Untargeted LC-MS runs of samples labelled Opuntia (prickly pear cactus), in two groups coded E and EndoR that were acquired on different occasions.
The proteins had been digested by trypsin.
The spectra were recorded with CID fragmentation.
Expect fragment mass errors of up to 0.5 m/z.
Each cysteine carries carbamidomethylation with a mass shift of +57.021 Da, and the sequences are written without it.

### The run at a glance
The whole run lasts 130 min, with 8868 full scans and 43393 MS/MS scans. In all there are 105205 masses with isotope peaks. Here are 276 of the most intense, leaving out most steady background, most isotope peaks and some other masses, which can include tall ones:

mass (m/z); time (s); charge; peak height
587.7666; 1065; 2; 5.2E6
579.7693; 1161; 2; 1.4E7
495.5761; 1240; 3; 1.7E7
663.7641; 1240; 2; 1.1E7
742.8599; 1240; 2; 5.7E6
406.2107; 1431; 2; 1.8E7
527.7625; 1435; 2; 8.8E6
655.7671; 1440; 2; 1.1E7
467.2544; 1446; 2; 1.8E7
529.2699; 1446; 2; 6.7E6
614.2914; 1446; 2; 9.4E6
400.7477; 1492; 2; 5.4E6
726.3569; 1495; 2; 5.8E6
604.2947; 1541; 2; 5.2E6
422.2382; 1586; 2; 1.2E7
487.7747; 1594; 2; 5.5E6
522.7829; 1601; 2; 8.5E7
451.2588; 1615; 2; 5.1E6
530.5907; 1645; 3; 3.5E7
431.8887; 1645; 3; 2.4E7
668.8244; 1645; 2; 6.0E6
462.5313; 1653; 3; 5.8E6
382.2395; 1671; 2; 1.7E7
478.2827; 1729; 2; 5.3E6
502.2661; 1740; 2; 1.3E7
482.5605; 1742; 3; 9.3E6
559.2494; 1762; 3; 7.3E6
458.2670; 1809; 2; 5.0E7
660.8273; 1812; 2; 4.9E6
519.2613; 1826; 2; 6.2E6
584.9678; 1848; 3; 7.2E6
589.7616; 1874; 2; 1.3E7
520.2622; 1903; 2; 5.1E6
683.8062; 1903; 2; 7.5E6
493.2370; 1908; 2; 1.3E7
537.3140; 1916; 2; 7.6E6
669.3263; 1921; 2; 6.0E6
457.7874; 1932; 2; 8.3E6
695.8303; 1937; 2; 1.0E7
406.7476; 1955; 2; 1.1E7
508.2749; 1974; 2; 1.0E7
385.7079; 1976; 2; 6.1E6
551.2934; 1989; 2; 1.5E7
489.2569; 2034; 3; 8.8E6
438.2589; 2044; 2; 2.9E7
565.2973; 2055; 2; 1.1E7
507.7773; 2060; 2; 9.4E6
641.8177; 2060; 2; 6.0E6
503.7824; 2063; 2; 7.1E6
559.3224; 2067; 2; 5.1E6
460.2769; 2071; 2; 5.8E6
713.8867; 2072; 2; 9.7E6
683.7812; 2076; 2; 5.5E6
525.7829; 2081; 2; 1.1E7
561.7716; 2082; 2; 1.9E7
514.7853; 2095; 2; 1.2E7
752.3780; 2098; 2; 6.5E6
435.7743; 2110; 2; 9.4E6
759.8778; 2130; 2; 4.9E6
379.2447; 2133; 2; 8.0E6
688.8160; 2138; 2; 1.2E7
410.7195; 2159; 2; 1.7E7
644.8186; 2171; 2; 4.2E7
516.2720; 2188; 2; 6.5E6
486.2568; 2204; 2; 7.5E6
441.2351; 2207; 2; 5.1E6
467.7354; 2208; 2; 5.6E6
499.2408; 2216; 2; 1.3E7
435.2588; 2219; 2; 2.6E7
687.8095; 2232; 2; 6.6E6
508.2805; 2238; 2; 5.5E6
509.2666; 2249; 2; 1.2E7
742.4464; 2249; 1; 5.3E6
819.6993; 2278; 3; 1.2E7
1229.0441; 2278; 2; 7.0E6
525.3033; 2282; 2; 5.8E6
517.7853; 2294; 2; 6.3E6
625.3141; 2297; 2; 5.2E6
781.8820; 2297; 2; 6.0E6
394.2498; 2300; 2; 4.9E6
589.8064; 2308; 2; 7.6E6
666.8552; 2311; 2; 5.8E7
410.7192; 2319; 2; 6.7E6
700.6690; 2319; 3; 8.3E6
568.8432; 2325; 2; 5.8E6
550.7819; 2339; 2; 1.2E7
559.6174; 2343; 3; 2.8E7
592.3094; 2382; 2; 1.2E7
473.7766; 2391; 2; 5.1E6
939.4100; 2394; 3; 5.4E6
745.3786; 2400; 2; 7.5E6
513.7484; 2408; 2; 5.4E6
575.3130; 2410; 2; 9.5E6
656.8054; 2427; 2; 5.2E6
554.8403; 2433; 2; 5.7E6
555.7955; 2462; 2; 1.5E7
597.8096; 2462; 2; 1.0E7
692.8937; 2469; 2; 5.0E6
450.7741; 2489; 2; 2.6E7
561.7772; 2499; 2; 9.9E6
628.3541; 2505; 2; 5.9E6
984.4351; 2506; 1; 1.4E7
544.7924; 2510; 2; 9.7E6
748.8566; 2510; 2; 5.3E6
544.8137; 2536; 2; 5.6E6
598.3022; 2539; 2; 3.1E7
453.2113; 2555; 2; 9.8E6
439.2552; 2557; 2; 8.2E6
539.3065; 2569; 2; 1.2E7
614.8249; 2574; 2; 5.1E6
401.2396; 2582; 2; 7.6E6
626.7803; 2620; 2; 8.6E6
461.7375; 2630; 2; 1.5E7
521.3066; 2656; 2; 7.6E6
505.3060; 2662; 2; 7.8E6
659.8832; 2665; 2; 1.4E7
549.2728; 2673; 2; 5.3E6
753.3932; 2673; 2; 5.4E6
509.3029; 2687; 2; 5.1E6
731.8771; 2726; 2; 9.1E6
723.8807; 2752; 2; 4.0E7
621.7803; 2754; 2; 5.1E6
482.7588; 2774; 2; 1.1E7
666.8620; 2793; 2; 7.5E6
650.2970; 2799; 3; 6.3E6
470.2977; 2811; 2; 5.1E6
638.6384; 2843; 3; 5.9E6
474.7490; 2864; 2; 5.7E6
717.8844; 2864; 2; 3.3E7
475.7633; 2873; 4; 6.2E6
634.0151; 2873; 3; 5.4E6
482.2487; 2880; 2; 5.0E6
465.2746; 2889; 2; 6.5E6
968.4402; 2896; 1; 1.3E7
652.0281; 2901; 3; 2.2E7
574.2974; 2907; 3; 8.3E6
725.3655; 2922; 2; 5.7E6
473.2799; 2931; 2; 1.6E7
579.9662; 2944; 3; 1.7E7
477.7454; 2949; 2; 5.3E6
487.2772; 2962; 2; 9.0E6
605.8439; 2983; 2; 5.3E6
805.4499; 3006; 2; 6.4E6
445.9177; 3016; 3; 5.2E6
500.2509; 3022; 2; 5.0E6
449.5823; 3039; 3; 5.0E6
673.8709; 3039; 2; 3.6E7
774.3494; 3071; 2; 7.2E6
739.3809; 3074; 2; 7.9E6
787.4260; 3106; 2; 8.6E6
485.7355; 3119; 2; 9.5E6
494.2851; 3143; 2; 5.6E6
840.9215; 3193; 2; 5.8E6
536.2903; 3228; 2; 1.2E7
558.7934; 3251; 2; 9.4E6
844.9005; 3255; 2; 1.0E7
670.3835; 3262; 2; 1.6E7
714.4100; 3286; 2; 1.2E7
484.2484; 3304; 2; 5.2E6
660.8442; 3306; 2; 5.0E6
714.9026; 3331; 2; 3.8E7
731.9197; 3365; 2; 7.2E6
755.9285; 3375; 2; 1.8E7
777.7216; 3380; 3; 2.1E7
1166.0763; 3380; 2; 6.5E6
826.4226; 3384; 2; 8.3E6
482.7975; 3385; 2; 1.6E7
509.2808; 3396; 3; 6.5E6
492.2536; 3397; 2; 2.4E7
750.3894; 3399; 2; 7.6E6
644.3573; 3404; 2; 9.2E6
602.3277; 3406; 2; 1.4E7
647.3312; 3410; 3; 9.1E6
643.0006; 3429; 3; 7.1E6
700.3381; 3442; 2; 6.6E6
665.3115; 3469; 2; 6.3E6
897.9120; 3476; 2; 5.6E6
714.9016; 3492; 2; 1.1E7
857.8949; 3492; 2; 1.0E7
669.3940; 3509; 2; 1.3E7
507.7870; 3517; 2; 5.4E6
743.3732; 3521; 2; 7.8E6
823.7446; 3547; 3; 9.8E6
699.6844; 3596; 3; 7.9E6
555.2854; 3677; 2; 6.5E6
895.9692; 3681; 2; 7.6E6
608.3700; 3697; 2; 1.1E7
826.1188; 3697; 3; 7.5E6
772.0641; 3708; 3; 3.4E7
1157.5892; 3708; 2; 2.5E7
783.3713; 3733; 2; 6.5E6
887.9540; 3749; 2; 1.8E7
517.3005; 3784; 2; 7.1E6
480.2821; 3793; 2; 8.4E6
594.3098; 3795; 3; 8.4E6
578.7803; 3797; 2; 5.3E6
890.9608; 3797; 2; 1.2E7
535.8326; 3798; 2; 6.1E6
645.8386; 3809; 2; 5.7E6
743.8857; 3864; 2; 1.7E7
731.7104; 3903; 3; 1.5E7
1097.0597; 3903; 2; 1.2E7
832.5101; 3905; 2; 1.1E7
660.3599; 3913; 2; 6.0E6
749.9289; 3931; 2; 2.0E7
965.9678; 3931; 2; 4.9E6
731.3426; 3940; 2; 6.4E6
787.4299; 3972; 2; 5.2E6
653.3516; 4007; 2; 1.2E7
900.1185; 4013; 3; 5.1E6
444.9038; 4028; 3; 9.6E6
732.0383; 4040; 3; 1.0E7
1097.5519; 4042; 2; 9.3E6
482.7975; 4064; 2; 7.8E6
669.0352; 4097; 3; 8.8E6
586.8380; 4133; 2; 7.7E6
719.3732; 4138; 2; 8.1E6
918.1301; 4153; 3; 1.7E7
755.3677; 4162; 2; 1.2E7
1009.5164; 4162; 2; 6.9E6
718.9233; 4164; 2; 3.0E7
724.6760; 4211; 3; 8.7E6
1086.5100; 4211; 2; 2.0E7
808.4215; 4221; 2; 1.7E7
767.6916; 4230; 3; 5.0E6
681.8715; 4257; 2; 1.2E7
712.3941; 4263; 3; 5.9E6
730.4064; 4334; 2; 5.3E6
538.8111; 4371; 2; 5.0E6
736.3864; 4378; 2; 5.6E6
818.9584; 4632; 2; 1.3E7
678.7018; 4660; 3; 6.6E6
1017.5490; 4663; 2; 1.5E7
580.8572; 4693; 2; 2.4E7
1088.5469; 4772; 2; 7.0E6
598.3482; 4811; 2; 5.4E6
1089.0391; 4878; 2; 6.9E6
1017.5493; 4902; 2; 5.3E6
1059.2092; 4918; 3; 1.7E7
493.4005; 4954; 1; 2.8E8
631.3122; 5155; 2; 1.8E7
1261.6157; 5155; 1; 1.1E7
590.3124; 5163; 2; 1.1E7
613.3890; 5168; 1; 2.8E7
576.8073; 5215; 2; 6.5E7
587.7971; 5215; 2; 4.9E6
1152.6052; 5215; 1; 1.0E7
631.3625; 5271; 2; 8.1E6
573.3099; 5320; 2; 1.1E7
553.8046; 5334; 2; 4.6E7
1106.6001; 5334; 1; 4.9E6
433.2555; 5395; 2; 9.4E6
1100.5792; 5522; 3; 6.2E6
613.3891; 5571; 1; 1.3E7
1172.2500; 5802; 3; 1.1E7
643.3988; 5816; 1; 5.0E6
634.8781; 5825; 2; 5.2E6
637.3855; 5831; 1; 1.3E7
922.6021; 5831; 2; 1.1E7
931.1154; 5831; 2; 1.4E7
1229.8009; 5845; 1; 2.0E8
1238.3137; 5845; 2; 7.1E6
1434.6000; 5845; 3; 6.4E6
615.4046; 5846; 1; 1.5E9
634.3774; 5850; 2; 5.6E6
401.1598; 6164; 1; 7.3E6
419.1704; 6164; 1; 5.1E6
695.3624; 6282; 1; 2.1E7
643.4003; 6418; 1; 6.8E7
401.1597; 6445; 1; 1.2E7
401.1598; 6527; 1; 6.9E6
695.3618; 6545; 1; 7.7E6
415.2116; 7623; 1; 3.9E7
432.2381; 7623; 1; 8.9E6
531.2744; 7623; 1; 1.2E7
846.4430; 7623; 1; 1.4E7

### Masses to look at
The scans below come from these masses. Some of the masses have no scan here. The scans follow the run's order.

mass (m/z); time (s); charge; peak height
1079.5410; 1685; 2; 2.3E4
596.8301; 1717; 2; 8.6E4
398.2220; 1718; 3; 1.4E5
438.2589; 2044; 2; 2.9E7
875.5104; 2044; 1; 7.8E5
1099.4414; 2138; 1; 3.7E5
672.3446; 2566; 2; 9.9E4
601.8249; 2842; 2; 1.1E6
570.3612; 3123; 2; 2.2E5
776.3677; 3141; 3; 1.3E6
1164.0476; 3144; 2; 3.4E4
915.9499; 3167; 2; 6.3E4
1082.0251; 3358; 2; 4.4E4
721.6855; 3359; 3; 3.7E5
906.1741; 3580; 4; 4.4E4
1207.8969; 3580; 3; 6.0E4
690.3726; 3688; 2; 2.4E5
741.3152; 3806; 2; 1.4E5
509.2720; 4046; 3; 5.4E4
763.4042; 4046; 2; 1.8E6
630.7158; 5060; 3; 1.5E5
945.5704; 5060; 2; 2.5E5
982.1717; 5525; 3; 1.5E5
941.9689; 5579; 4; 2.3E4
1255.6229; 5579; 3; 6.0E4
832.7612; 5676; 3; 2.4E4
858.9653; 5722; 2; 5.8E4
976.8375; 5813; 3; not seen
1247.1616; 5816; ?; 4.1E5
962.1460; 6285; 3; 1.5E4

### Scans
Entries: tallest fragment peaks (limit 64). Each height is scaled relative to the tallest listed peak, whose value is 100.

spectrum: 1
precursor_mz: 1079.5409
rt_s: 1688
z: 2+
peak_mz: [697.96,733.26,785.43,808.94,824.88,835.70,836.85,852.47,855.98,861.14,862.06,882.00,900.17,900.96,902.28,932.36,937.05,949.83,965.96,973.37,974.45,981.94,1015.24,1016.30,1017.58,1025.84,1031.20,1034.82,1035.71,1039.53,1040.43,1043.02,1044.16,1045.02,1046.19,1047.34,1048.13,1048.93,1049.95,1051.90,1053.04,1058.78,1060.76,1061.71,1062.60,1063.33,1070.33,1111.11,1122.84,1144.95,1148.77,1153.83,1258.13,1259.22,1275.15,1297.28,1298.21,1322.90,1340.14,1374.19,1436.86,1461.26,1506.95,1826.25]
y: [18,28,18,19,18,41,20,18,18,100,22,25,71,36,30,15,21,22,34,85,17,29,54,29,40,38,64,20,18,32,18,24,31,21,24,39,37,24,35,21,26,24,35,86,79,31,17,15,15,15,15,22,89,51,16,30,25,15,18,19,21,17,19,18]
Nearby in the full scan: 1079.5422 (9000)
First choice: IVQGTQASDPNSVGASQNASVK
Match probability: 0.90
Assigned peaks: 697.96 b7 | 733.26 y7 | 785.43 b8 | 861.14 y9 | 862.06 y9 13C | 900.17 b9 | 973.37 y20++ | 1047.34 y11 | 1070.33 precursor-H2O++ | 1111.11 b11 | 1297.28 b13 | 1298.21 b13 13C

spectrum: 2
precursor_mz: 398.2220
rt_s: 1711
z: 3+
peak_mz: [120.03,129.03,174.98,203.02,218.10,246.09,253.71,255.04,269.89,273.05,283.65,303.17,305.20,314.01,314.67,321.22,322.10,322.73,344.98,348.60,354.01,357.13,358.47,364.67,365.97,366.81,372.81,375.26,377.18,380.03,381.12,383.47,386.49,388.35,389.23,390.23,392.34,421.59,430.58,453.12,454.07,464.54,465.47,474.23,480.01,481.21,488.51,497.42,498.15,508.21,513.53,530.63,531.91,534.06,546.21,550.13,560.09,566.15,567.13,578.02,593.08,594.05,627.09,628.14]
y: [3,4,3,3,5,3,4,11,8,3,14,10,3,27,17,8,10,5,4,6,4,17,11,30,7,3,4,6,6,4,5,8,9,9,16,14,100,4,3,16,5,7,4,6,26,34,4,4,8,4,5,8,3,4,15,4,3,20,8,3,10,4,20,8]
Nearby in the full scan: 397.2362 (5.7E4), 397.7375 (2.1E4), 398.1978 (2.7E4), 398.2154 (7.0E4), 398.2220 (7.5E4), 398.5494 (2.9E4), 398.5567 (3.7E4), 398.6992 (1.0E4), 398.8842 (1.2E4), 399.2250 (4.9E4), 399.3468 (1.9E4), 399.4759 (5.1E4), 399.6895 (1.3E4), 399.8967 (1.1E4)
First choice: NKPIIFSM[Oxidation]AR
Match probability: 0.85
Runners-up: another sequence or form [0.15]
Assigned peaks: 120.03 immonium F | 174.98 y1 | 246.09 y2 | 283.65 b5++ | 314.01 y5++ | 322.10 b3-H2O | 357.13 b6++ | 392.34 precursor-H2O+++ | 453.12 b4 | 454.07 b4 13C | 480.01 y4 | 566.15 b5 | 567.13 b5 13C | 627.09 y5 | 628.14 y5 13C

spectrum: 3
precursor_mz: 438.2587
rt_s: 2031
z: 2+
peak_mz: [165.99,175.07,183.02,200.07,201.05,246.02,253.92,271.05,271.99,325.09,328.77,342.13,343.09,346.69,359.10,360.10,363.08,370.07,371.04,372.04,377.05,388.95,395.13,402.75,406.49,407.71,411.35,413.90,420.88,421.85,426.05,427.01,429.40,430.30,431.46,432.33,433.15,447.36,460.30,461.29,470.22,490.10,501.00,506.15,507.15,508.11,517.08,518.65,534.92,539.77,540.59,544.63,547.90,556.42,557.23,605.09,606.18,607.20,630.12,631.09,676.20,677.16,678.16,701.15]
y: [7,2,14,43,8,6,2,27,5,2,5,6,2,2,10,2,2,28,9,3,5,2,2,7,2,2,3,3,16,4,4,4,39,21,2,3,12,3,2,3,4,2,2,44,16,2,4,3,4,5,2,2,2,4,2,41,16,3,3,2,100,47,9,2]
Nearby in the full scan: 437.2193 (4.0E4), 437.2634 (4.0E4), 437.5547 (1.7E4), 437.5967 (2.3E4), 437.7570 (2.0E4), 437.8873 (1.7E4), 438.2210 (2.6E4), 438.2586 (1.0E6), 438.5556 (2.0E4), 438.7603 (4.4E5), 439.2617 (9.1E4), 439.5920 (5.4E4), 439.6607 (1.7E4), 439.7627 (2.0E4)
First choice: AQAVFLAR
Match probability: 0.99
Assigned peaks: 175.07 y1 | 183.02 b2-NH3 | 200.07 b2 | 246.02 y2 | 253.92 b3-NH3 | 271.05 b3 | 359.10 y3 | 360.10 y3 13C | 370.07 b4 | 371.04 b4 13C | 429.40 precursor-H2O++ | 506.15 y4 | 507.15 y4 13C | 517.08 b5 | 605.09 y5 | 606.18 y5 13C | 676.20 y6 | 677.16 y6 13C

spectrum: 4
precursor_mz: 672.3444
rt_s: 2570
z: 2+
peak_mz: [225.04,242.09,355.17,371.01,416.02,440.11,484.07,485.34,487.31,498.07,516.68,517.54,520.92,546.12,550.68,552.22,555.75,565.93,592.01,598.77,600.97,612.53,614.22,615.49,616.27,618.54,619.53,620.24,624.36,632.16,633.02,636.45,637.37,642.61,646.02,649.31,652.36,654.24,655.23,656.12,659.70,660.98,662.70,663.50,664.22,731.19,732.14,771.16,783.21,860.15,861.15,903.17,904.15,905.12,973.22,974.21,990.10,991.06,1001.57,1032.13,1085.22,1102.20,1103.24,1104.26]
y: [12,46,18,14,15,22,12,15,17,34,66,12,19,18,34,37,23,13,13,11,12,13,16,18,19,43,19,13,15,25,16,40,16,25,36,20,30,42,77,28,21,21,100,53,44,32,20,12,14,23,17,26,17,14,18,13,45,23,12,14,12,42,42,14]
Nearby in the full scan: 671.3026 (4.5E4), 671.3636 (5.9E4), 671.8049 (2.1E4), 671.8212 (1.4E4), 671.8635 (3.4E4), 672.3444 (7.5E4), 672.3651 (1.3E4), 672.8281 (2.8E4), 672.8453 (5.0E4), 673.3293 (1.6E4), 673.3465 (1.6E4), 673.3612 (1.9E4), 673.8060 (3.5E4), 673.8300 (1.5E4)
First choice: LQELEDEAGALR
Match probability: 0.99
Assigned peaks: 225.04 b2-NH3 | 242.09 b2 | 371.01 b3 | 416.02 y4 | 484.07 b4 | 487.31 y5 or y9++ | 616.27 y6 | 731.19 y7 | 732.14 y7 13C | 860.15 y8 | 973.22 y9 | 974.21 y9 13C | 1102.20 y10

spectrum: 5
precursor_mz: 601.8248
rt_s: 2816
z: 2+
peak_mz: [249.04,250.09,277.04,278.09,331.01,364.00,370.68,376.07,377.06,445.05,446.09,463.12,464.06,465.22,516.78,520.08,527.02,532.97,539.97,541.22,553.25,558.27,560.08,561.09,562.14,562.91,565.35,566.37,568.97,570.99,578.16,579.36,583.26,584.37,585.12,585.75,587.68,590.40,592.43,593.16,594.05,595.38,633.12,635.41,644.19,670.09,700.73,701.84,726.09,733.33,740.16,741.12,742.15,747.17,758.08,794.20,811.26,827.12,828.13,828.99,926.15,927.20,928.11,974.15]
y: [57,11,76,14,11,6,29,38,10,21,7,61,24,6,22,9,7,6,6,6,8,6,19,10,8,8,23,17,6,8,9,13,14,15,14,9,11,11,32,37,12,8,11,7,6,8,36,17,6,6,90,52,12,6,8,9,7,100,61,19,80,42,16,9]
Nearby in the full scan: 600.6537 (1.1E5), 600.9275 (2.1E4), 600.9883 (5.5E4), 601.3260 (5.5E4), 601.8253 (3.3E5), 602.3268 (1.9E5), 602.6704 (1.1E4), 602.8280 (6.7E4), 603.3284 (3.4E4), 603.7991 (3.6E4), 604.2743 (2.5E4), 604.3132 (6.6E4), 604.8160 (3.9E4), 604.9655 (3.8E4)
First choice: YLVSPPEIER
Match probability: 0.98
Assigned peaks: 249.04 a2 | 277.04 b2 | 370.68 y6++ | 376.07 b3 | 377.06 b3 13C | 445.05 b4-H2O | 446.09 b4-H2O 13C | 463.12 b4 | 464.06 b4 13C | 520.08 y9++ | 560.08 b5 | 592.43 precursor-H2O++ | 740.16 y6 | 741.12 y6 13C | 827.12 y7 | 828.13 y7 13C | 926.15 y8 | 927.20 y8 13C

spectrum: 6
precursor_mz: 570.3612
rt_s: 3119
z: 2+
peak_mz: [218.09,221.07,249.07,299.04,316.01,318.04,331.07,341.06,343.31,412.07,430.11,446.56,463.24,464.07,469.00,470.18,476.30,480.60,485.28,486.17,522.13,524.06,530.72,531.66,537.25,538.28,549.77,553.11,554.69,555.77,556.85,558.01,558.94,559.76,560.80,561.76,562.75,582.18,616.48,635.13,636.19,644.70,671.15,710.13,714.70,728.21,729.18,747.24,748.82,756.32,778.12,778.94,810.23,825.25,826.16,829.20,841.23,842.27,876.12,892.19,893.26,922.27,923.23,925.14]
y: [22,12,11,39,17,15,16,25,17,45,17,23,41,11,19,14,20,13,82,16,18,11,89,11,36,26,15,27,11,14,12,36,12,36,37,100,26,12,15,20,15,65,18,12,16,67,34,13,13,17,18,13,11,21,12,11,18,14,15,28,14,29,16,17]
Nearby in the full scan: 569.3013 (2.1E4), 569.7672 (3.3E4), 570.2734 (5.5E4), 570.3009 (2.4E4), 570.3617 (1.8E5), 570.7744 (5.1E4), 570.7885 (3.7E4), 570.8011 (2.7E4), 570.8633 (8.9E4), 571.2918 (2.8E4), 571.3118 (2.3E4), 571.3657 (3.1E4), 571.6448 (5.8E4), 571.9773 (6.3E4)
First choice: AVQLGLQVIAK
Match probability: 0.99
Assigned peaks: 218.09 y2 | 299.04 b3 | 331.07 y3 | 412.07 b4 | 430.11 y4 | 469.00 b5 | 485.28 y9++ | 558.01 y5 | 558.94 y5 13C | 582.18 b6 | 671.15 y6 | 710.13 b7 | 728.21 y7 | 729.18 y7 13C | 841.23 y8 | 922.27 b9 | 923.23 b9 13C

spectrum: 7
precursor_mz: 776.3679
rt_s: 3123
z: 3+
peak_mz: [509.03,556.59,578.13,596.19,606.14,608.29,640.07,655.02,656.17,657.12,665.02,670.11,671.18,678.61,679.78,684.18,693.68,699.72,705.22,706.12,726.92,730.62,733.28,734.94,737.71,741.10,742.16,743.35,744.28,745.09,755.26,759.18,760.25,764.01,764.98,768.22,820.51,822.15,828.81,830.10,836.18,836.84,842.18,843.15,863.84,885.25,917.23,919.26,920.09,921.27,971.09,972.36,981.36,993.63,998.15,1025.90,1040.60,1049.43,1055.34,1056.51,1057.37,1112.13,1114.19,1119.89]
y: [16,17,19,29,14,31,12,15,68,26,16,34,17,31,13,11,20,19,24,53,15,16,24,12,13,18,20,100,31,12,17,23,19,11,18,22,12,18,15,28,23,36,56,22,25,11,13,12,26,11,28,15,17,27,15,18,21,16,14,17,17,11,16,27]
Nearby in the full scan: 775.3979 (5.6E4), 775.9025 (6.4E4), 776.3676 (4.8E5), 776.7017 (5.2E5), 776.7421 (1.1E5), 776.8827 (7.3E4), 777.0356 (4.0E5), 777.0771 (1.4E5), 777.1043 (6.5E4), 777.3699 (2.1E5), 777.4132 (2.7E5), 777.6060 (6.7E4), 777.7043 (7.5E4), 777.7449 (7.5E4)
First choice: VNQM[Oxidation]IEDHEPFEGEPLLDAK
Match probability: 0.99
Assigned peaks: 556.59 b9++ | 608.29 y11++ | 656.17 y6 | 657.12 y6 13C | 678.61 b11++ | 741.10 y13++ | 743.35 b12++ or y19+++ | 836.84 b14++ | 842.18 y8 | 843.15 y8 13C | 1055.34 b18++ | 1057.37 y18++ | 1112.13 b9

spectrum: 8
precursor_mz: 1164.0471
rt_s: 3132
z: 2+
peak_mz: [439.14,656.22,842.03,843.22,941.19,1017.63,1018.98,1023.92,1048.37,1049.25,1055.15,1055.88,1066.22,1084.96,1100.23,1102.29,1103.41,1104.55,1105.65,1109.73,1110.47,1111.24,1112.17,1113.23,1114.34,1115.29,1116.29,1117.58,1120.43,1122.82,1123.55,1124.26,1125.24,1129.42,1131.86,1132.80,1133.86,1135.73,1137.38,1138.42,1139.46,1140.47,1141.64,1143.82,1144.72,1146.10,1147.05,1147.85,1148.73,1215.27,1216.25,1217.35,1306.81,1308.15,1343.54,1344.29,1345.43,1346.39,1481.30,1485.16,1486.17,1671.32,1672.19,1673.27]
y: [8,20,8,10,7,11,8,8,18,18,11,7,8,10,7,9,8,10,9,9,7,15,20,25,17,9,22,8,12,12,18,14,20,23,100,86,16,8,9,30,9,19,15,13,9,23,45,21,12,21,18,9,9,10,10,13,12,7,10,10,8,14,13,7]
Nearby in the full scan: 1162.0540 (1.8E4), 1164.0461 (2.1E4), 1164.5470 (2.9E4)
The same neutral mass as scan 7, at another charge and at about the same time. The peaks in common include scan 7's b9, y6 and y8.
First choice: VNQM[Oxidation]IEDHEPFEGEPLLDAK
Match probability: 0.90
Assigned peaks: 656.22 y6 | 842.03 y8 | 941.19 b16++ | 1100.23 y10-H2O | 1112.17 b9 | 1215.27 y11 | 1216.25 y11 13C | 1344.29 y12 | 1345.43 y12 13C | 1481.30 y13 | 1671.32 b14 | 1672.19 b14 13C

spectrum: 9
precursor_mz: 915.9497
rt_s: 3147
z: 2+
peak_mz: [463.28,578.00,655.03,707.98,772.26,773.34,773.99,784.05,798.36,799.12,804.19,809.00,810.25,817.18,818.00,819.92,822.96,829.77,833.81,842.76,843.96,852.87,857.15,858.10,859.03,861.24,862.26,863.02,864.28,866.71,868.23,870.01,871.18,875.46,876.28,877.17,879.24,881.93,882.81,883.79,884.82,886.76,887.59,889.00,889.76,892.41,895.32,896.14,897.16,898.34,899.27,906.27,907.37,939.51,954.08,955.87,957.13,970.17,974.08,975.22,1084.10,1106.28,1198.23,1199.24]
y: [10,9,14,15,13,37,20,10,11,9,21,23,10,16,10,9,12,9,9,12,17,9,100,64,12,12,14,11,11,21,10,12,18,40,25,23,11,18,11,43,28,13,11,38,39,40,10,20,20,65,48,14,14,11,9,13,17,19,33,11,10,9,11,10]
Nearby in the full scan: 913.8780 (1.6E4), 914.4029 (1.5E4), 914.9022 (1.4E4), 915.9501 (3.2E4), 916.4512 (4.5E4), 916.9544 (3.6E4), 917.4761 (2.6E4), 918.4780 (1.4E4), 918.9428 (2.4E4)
First choice: SM[Oxidation]LGDLNNLPQEDQLK
Match probability: 0.90
Assigned peaks: 857.15 y7 | 858.10 y7 13C | 861.24 b8 | 957.13 b9-NH3 | 970.17 y8 | 974.08 b9 | 975.22 b9 13C | 1084.10 y9 | 1198.23 y10

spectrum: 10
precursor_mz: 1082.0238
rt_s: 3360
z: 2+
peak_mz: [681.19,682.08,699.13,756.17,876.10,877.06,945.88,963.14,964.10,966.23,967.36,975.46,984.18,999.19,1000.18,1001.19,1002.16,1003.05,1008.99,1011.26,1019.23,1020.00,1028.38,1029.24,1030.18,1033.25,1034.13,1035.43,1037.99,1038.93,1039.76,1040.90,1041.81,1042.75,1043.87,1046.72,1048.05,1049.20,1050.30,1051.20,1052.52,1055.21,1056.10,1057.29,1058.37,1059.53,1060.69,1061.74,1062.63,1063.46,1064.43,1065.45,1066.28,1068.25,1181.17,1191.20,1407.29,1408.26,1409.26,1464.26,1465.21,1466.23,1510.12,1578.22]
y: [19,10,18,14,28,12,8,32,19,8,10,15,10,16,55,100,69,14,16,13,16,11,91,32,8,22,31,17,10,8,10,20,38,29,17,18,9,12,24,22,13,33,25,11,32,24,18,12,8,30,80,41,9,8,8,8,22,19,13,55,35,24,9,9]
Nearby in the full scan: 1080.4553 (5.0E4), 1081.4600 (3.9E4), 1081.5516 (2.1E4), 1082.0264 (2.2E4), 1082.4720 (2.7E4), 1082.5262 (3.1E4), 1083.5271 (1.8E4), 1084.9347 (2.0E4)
First choice: IHYATIGPLESDTTYYYR
Match probability: 0.90
Assigned peaks: 756.17 b7 | 1068.25 y8

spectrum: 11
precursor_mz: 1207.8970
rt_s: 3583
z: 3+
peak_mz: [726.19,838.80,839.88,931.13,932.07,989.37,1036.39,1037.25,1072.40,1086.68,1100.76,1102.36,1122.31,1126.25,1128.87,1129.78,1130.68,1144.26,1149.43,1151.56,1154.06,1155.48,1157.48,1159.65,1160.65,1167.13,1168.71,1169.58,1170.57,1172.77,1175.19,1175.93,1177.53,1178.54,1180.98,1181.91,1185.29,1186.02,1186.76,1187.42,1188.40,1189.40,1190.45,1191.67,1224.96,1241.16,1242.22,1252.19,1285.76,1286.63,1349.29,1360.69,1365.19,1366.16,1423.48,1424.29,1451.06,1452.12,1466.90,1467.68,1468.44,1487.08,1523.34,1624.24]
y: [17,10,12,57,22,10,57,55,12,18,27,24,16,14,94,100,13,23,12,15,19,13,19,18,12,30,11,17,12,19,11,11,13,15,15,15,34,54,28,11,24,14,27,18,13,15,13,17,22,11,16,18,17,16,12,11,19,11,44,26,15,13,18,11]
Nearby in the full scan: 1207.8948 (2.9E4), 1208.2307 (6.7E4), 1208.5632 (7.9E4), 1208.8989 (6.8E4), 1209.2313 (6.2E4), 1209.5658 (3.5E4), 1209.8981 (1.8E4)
First choice: FLDNSLSEM[Oxidation]AQIGKPNPSPEPQETCAICCLAK
Match probability: 0.90
Assigned peaks: 931.13 y16++ | 1036.39 y18++ | 1086.68 b20++ | 1100.76 y19++ | 1128.87 y20++ | 1186.02 y21++ | 1423.48 y25++ | 1466.90 y26++ | 1523.34 y27++ | 1624.24 y29++

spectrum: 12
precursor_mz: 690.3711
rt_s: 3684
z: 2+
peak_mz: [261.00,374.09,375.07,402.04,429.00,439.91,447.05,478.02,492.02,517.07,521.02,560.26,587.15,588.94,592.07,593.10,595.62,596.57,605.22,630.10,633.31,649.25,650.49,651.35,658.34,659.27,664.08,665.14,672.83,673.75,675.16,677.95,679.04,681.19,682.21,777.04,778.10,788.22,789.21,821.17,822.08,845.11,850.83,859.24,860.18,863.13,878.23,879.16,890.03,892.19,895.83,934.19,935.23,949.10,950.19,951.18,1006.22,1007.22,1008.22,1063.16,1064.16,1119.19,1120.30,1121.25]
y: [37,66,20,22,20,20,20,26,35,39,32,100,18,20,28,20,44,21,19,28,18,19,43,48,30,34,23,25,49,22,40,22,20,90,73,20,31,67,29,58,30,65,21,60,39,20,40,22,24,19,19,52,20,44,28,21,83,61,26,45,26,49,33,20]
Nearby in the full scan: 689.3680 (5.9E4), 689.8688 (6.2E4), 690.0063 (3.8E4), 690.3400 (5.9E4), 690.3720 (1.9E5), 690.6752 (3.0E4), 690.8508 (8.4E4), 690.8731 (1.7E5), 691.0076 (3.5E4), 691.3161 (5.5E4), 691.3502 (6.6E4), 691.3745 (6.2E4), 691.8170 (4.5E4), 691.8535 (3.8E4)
First choice: M[Oxidation]ILFATGIDNIR
Match probability: 0.90
Runners-up: M[Oxidation]ILFATGLDNIR [0.10]
Assigned peaks under the best match: 261.00 b2 | 374.09 b3 | 375.07 b3 13C | 402.04 y3 | 517.07 y4 | 521.02 b4 | 560.26 y10++ | 592.07 b5 | 630.10 y5 | 681.19 precursor-H2O++ | 788.22 y7 | 789.21 y7 13C | 859.24 y8 | 860.18 y8 13C | 863.13 b8 | 1006.22 y9 | 1007.22 y9 13C | 1119.19 y10 | 1120.30 y10 13C

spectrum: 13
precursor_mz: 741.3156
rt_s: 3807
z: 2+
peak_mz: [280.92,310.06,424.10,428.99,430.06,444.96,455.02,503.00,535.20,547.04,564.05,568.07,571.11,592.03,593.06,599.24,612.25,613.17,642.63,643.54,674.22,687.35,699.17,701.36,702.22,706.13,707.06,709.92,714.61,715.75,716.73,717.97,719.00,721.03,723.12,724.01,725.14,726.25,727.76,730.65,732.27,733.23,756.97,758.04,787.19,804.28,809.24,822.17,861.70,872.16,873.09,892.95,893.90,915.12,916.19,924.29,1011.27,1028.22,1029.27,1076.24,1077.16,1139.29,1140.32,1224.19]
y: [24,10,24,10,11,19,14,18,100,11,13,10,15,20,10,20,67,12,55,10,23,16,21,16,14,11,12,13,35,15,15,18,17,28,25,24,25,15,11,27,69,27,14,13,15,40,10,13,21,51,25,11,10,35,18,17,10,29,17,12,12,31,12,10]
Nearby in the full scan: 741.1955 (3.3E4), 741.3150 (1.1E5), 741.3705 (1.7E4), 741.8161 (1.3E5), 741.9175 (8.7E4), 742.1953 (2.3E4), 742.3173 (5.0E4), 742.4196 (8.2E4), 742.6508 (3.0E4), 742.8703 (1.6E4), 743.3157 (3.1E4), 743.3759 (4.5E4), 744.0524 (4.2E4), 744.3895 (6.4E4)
First choice: EEFGFDDAFNYK
Match probability: 0.99
Assigned peaks: 310.06 y2 | 424.10 y3 | 444.96 b4-H2O | 571.11 y4 | 592.03 b5-H2O | 593.06 b5-H2O 13C | 612.25 y10++ | 725.14 b6 | 726.25 b6 13C | 732.27 precursor-H2O++ | 822.17 b7-H2O | 872.16 y7 | 873.09 y7 13C | 1076.24 y9

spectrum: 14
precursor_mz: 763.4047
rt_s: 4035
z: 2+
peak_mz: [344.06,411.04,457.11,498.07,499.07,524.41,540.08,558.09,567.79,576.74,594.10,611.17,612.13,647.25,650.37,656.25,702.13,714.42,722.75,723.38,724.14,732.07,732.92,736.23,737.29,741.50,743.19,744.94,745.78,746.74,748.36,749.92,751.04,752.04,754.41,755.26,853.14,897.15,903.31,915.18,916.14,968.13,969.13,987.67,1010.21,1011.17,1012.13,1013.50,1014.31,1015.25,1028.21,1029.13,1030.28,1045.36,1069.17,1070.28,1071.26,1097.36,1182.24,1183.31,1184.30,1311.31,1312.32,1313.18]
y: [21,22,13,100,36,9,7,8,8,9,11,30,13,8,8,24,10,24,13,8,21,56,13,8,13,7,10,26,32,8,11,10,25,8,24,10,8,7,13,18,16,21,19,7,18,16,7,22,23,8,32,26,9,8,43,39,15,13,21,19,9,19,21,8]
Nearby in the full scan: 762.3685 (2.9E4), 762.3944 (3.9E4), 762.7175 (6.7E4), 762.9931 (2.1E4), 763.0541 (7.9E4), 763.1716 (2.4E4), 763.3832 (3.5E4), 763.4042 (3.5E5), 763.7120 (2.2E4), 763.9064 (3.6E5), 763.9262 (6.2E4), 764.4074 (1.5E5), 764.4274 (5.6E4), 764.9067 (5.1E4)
First choice: TLEITDEILSTYK
Match probability: 0.99
Assigned peaks: 344.06 b3 | 411.04 y3 | 457.11 b4 | 498.07 y4 | 499.07 y4 13C | 540.08 b5-H2O | 558.09 b5 | 594.10 y5-NH3 | 611.17 y5 | 612.13 y5 13C | 656.25 y11++ | 724.14 y6 | 754.41 precursor-H2O++ | 853.14 y7 | 897.15 b8-H2O | 915.18 b8 | 968.13 y8 | 1010.21 b9-H2O | 1028.21 b9 | 1029.13 b9 13C | 1069.17 y9 | 1097.36 b10-H2O | 1182.24 y10 | 1183.31 y10 13C | 1311.31 y11

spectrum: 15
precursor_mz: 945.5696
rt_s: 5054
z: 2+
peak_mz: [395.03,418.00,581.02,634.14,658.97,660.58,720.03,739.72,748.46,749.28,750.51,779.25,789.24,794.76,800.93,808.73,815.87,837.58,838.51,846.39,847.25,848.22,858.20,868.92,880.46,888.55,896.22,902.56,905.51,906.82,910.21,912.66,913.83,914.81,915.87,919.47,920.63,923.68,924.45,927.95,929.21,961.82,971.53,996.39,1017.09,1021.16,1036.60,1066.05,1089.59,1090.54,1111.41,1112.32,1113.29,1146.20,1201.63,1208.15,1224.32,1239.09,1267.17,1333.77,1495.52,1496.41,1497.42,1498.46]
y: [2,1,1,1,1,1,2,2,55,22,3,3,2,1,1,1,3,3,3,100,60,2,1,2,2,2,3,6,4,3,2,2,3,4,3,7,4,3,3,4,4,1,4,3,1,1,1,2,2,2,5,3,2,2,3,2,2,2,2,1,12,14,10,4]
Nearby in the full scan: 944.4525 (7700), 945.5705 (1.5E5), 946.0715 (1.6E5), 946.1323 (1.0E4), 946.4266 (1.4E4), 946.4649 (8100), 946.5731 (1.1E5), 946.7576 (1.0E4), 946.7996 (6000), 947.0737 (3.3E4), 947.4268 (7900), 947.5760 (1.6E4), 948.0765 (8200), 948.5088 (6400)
First choice: VVPVPSSIDPVVAASVLLK
Match probability: 0.90
Assigned peaks: 748.46 y15++ | 779.25 b8 | 846.39 y17++ | 996.39 y10 | 1111.41 y11 | 1112.32 y11 13C | 1495.52 y15

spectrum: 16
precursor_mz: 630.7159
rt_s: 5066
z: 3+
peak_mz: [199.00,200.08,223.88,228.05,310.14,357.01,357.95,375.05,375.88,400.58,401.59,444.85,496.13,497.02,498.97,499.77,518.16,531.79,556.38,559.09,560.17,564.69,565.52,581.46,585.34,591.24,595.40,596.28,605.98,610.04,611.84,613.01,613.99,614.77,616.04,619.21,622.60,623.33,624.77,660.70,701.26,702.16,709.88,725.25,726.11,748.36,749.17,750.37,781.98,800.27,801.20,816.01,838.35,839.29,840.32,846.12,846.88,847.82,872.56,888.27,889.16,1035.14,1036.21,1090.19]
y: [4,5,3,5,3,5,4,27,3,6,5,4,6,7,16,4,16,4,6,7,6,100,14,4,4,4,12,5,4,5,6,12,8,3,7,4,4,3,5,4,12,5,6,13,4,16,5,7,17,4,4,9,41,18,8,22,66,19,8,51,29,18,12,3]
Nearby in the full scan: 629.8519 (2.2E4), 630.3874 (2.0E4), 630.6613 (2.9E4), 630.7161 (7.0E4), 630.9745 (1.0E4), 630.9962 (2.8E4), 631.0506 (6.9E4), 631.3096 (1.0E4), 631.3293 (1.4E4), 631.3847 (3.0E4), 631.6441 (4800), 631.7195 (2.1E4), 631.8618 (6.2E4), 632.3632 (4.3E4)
First choice: VVPVPSSIDPVVAASVLLK
Match probability: 0.90
Assigned peaks: 199.00 b2 | 498.97 y10++ | 556.38 y11++ | 595.40 b12++ | 613.01 y12++ | 701.26 y7 or b15-H2O++ | 709.88 b15++ | 748.36 y15++ | 816.01 b17++ | 846.88 y17++ | 872.56 b18++

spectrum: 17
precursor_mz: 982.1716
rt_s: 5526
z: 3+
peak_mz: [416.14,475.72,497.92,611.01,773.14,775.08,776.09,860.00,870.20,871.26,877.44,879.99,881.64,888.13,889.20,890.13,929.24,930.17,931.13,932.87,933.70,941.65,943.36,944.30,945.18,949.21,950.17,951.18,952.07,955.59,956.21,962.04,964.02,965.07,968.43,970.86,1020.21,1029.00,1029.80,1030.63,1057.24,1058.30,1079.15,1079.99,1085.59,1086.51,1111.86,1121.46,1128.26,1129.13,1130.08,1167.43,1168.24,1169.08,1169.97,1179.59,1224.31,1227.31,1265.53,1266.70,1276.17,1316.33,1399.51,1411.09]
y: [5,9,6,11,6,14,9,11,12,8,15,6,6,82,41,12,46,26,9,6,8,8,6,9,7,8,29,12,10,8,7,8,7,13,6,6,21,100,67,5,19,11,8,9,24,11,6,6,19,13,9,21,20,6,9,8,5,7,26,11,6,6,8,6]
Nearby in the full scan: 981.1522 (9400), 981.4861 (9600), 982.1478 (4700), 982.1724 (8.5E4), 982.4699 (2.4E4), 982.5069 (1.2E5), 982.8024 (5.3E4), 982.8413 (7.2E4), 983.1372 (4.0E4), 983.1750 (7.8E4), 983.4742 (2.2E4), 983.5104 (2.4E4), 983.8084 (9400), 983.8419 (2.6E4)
First choice: AFADALDAIPM[Oxidation]ALAENSGLQPIETLSAAK
Match probability: 0.90
Assigned peaks: 775.08 b8 | 776.09 b8 13C | 870.20 b9-H2O | 888.13 b9 or b18++ | 929.24 y9 | 930.17 y9 13C | 944.30 b19++ | 1029.00 y20++ | 1057.24 y10 or b21++ | 1085.59 y21++ | 1111.86 y22-H2O++ | 1227.31 y12 | 1316.33 b13 | 1399.51 b28++

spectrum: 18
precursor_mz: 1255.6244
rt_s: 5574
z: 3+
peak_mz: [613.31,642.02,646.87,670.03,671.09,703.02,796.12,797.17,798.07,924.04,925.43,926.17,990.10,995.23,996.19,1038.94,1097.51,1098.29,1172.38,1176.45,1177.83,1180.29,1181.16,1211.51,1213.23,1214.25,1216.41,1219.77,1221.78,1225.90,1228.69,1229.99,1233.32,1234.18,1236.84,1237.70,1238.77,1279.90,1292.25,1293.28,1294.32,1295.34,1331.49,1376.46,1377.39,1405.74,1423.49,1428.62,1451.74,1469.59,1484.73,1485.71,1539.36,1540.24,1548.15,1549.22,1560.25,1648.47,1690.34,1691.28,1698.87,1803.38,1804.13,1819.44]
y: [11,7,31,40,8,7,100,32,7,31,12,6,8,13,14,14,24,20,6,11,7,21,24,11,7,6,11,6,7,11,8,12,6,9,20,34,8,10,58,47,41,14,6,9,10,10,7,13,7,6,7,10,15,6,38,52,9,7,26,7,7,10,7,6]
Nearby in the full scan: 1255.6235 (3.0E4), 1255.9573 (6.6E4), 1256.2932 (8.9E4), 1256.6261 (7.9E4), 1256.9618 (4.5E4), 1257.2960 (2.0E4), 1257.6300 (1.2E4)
First choice: AVEAEGIPYTYVSSNYFASYFLPSLAQPGATTPPR
Match probability: 0.90
Assigned peaks: 646.87 y13++ or b12++ | 670.03 b7 | 671.09 b7 13C | 703.02 y14++ | 796.12 y8 | 797.17 y8 13C | 924.04 y9 | 995.23 y10 | 1180.29 b21++ | 1236.84 b22++ or y23++ | 1292.25 y13 | 1376.46 b25-H2O++ | 1548.15 y28++ | 1648.47 b31++

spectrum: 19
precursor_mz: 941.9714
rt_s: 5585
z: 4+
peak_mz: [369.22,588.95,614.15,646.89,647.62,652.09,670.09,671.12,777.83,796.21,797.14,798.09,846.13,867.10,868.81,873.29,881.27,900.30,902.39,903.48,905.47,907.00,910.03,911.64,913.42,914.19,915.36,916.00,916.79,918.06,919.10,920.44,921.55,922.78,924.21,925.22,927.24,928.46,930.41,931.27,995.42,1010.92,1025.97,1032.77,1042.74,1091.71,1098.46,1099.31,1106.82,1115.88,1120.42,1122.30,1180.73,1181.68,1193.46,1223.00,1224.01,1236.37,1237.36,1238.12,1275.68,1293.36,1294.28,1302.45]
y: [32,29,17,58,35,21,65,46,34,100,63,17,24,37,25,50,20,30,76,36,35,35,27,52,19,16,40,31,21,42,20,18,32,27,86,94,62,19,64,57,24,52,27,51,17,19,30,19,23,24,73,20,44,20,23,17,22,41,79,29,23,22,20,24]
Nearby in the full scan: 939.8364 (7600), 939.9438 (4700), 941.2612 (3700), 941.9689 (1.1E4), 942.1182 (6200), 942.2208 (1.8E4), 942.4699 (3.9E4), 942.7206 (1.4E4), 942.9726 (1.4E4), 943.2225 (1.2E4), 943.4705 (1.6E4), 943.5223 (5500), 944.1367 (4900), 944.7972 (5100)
Same neutral mass as scan 18, at another charge and at about the same time. Recurring here: that scan's b7, b21++, y8, y9 and y10.
First choice: AVEAEGIPYTYVSSNYFASYFLPSLAQPGATTPPR
Match probability: 0.90
Assigned peaks: 369.22 y3 | 652.09 b7-H2O | 670.09 b7 | 796.21 y8 | 797.14 y8 13C | 902.39 y17++ | 924.21 y9 | 930.41 b9 | 995.42 y10 | 1010.92 y19++ | 1106.82 b20++ | 1180.73 b21++ | 1193.46 y22++ | 1236.37 y23++ | 1237.36 b22++ | 1293.36 b12 | 1294.28 b12 13C

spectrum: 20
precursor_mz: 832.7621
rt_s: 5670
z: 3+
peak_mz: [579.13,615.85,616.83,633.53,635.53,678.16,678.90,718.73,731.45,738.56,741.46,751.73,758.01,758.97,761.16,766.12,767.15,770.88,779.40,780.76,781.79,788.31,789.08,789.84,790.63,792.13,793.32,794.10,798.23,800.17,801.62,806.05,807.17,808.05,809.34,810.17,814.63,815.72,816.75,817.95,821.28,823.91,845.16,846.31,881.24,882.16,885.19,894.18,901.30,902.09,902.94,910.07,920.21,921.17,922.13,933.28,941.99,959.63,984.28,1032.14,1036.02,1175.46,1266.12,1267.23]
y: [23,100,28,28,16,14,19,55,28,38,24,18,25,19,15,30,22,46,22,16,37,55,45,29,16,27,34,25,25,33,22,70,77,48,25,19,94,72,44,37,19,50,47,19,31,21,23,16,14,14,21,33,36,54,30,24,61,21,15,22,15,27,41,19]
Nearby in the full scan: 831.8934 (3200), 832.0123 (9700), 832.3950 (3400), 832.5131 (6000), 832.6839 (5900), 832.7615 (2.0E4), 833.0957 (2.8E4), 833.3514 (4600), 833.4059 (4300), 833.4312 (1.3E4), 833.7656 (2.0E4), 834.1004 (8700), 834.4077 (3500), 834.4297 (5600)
First choice: FGEVNFIIDSGSPLVDGAVDGFLK
Match probability: 0.90
Assigned peaks: 579.13 y5 | 615.85 y12++ | 633.53 b12++ | 678.16 y6 | 731.45 y15++ | 738.56 b14++ | 788.31 b15++ | 806.05 y8 | 807.17 b7 | 808.05 b7 13C | 845.16 y17++ | 902.09 y18++ or b8-H2O | 910.07 b18++ | 920.21 b8 | 921.17 y9 | 922.13 y9 13C | 959.63 b19++ | 1032.14 y20++ | 1175.46 b23++ or y23++

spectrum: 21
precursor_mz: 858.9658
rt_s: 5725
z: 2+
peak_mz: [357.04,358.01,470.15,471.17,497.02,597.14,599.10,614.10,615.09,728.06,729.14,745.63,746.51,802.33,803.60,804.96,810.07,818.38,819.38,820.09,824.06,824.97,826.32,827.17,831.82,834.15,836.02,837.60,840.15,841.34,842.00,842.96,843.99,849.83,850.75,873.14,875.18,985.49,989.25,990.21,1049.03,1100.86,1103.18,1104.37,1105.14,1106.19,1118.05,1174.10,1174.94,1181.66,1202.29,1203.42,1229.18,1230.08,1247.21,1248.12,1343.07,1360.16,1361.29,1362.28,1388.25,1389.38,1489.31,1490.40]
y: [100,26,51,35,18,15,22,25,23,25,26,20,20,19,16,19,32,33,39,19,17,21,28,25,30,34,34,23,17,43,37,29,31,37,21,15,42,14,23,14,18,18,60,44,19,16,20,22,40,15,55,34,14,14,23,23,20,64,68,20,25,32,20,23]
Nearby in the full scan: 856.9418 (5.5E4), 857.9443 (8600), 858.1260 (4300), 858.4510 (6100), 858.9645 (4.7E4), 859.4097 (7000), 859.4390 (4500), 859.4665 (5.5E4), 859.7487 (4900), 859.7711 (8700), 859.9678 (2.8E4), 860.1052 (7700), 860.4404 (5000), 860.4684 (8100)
First choice: NLTWVDIFEEIPIK
Match probability: 0.99
Assigned peaks: 357.04 y3 | 358.01 y3 13C | 470.15 y4 | 497.02 b4-H2O | 597.14 b5-NH3 | 599.10 y5 | 614.10 b5 | 728.06 y6 | 729.14 b6 | 824.06 b7-H2O | 842.00 b7 | 849.83 precursor-H2O++ | 875.18 y7 | 989.25 b8 | 990.21 b8 13C | 1103.18 y9 | 1104.37 y9 13C | 1202.29 y10 | 1203.42 y10 13C | 1229.18 b10-H2O | 1247.21 b10 | 1388.25 y11 | 1489.31 y12 | 1490.40 y12 13C

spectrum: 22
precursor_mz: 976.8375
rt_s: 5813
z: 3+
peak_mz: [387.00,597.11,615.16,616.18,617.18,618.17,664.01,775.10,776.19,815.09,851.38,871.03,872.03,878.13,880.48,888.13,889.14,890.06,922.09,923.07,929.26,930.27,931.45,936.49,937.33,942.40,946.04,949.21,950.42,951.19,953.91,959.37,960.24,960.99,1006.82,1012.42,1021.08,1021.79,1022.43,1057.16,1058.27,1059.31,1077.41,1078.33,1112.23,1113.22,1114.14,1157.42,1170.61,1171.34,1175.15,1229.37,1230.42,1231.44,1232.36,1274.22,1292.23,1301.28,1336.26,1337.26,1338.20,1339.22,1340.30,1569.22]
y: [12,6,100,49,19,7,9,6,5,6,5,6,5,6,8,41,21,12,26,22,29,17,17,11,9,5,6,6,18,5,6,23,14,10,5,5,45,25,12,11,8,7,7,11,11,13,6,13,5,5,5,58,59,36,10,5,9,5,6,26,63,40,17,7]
First choice: AFADALDAIPMALAENSGLQPIETLSAAK
Match probability: 0.90
Assigned peaks: 815.09 y16++ | 851.38 b17++ | 871.03 b18-H2O++ | 936.49 b19++ | 1021.08 y20++ | 1113.22 y22++

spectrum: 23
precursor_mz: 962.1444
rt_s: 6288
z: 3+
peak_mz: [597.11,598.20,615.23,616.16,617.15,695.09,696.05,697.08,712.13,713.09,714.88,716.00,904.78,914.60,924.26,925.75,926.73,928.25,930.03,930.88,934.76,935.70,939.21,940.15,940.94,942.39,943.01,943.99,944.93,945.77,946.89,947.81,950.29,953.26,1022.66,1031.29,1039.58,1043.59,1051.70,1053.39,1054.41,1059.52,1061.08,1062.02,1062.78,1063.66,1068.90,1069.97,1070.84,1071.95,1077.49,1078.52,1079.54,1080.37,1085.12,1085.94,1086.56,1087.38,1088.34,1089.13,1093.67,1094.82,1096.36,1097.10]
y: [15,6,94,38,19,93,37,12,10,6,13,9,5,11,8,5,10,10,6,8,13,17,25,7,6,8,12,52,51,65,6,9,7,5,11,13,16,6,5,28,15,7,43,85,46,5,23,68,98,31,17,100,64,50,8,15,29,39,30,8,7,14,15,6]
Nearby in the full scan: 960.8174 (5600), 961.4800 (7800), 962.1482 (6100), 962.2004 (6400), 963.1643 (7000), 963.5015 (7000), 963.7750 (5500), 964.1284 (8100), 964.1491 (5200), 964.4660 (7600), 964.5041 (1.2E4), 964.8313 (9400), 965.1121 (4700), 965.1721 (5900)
First choice: no reliable match

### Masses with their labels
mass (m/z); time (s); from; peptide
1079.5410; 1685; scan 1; IVQGTQASDPNSVGASQNASVK
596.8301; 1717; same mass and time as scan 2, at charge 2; NKPIIFSM[Oxidation]AR
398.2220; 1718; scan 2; NKPIIFSM[Oxidation]AR
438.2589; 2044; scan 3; AQAVFLAR
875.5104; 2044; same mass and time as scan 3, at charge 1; AQAVFLAR
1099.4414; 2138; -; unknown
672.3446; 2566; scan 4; LQELEDEAGALR
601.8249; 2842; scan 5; YLVSPPEIER
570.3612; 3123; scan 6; AVQLGLQVIAK
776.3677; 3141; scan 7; VNQM[Oxidation]IEDHEPFEGEPLLDAK
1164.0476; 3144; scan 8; VNQM[Oxidation]IEDHEPFEGEPLLDAK
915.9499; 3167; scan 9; SM[Oxidation]LGDLNNLPQEDQLK
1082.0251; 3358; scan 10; IHYATIGPLESDTTYYYR
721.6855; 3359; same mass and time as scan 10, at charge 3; IHYATIGPLESDTTYYYR
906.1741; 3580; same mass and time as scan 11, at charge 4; FLDNSLSEM[Oxidation]AQIGKPNPSPEPQETCAICCLAK
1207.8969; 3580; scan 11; FLDNSLSEM[Oxidation]AQIGKPNPSPEPQETCAICCLAK
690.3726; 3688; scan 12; M[Oxidation]ILFATGIDNIR
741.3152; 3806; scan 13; EEFGFDDAFNYK
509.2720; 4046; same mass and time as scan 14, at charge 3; TLEITDEILSTYK
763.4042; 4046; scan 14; TLEITDEILSTYK
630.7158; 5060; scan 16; VVPVPSSIDPVVAASVLLK
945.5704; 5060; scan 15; VVPVPSSIDPVVAASVLLK
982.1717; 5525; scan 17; AFADALDAIPM[Oxidation]ALAENSGLQPIETLSAAK
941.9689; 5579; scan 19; AVEAEGIPYTYVSSNYFASYFLPSLAQPGATTPPR
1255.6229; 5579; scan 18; AVEAEGIPYTYVSSNYFASYFLPSLAQPGATTPPR
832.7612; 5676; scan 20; FGEVNFIIDSGSPLVDGAVDGFLK
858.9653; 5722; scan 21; NLTWVDIFEEIPIK
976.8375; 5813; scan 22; AFADALDAIPMALAENSGLQPIETLSAAK
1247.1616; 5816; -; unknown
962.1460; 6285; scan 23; unknown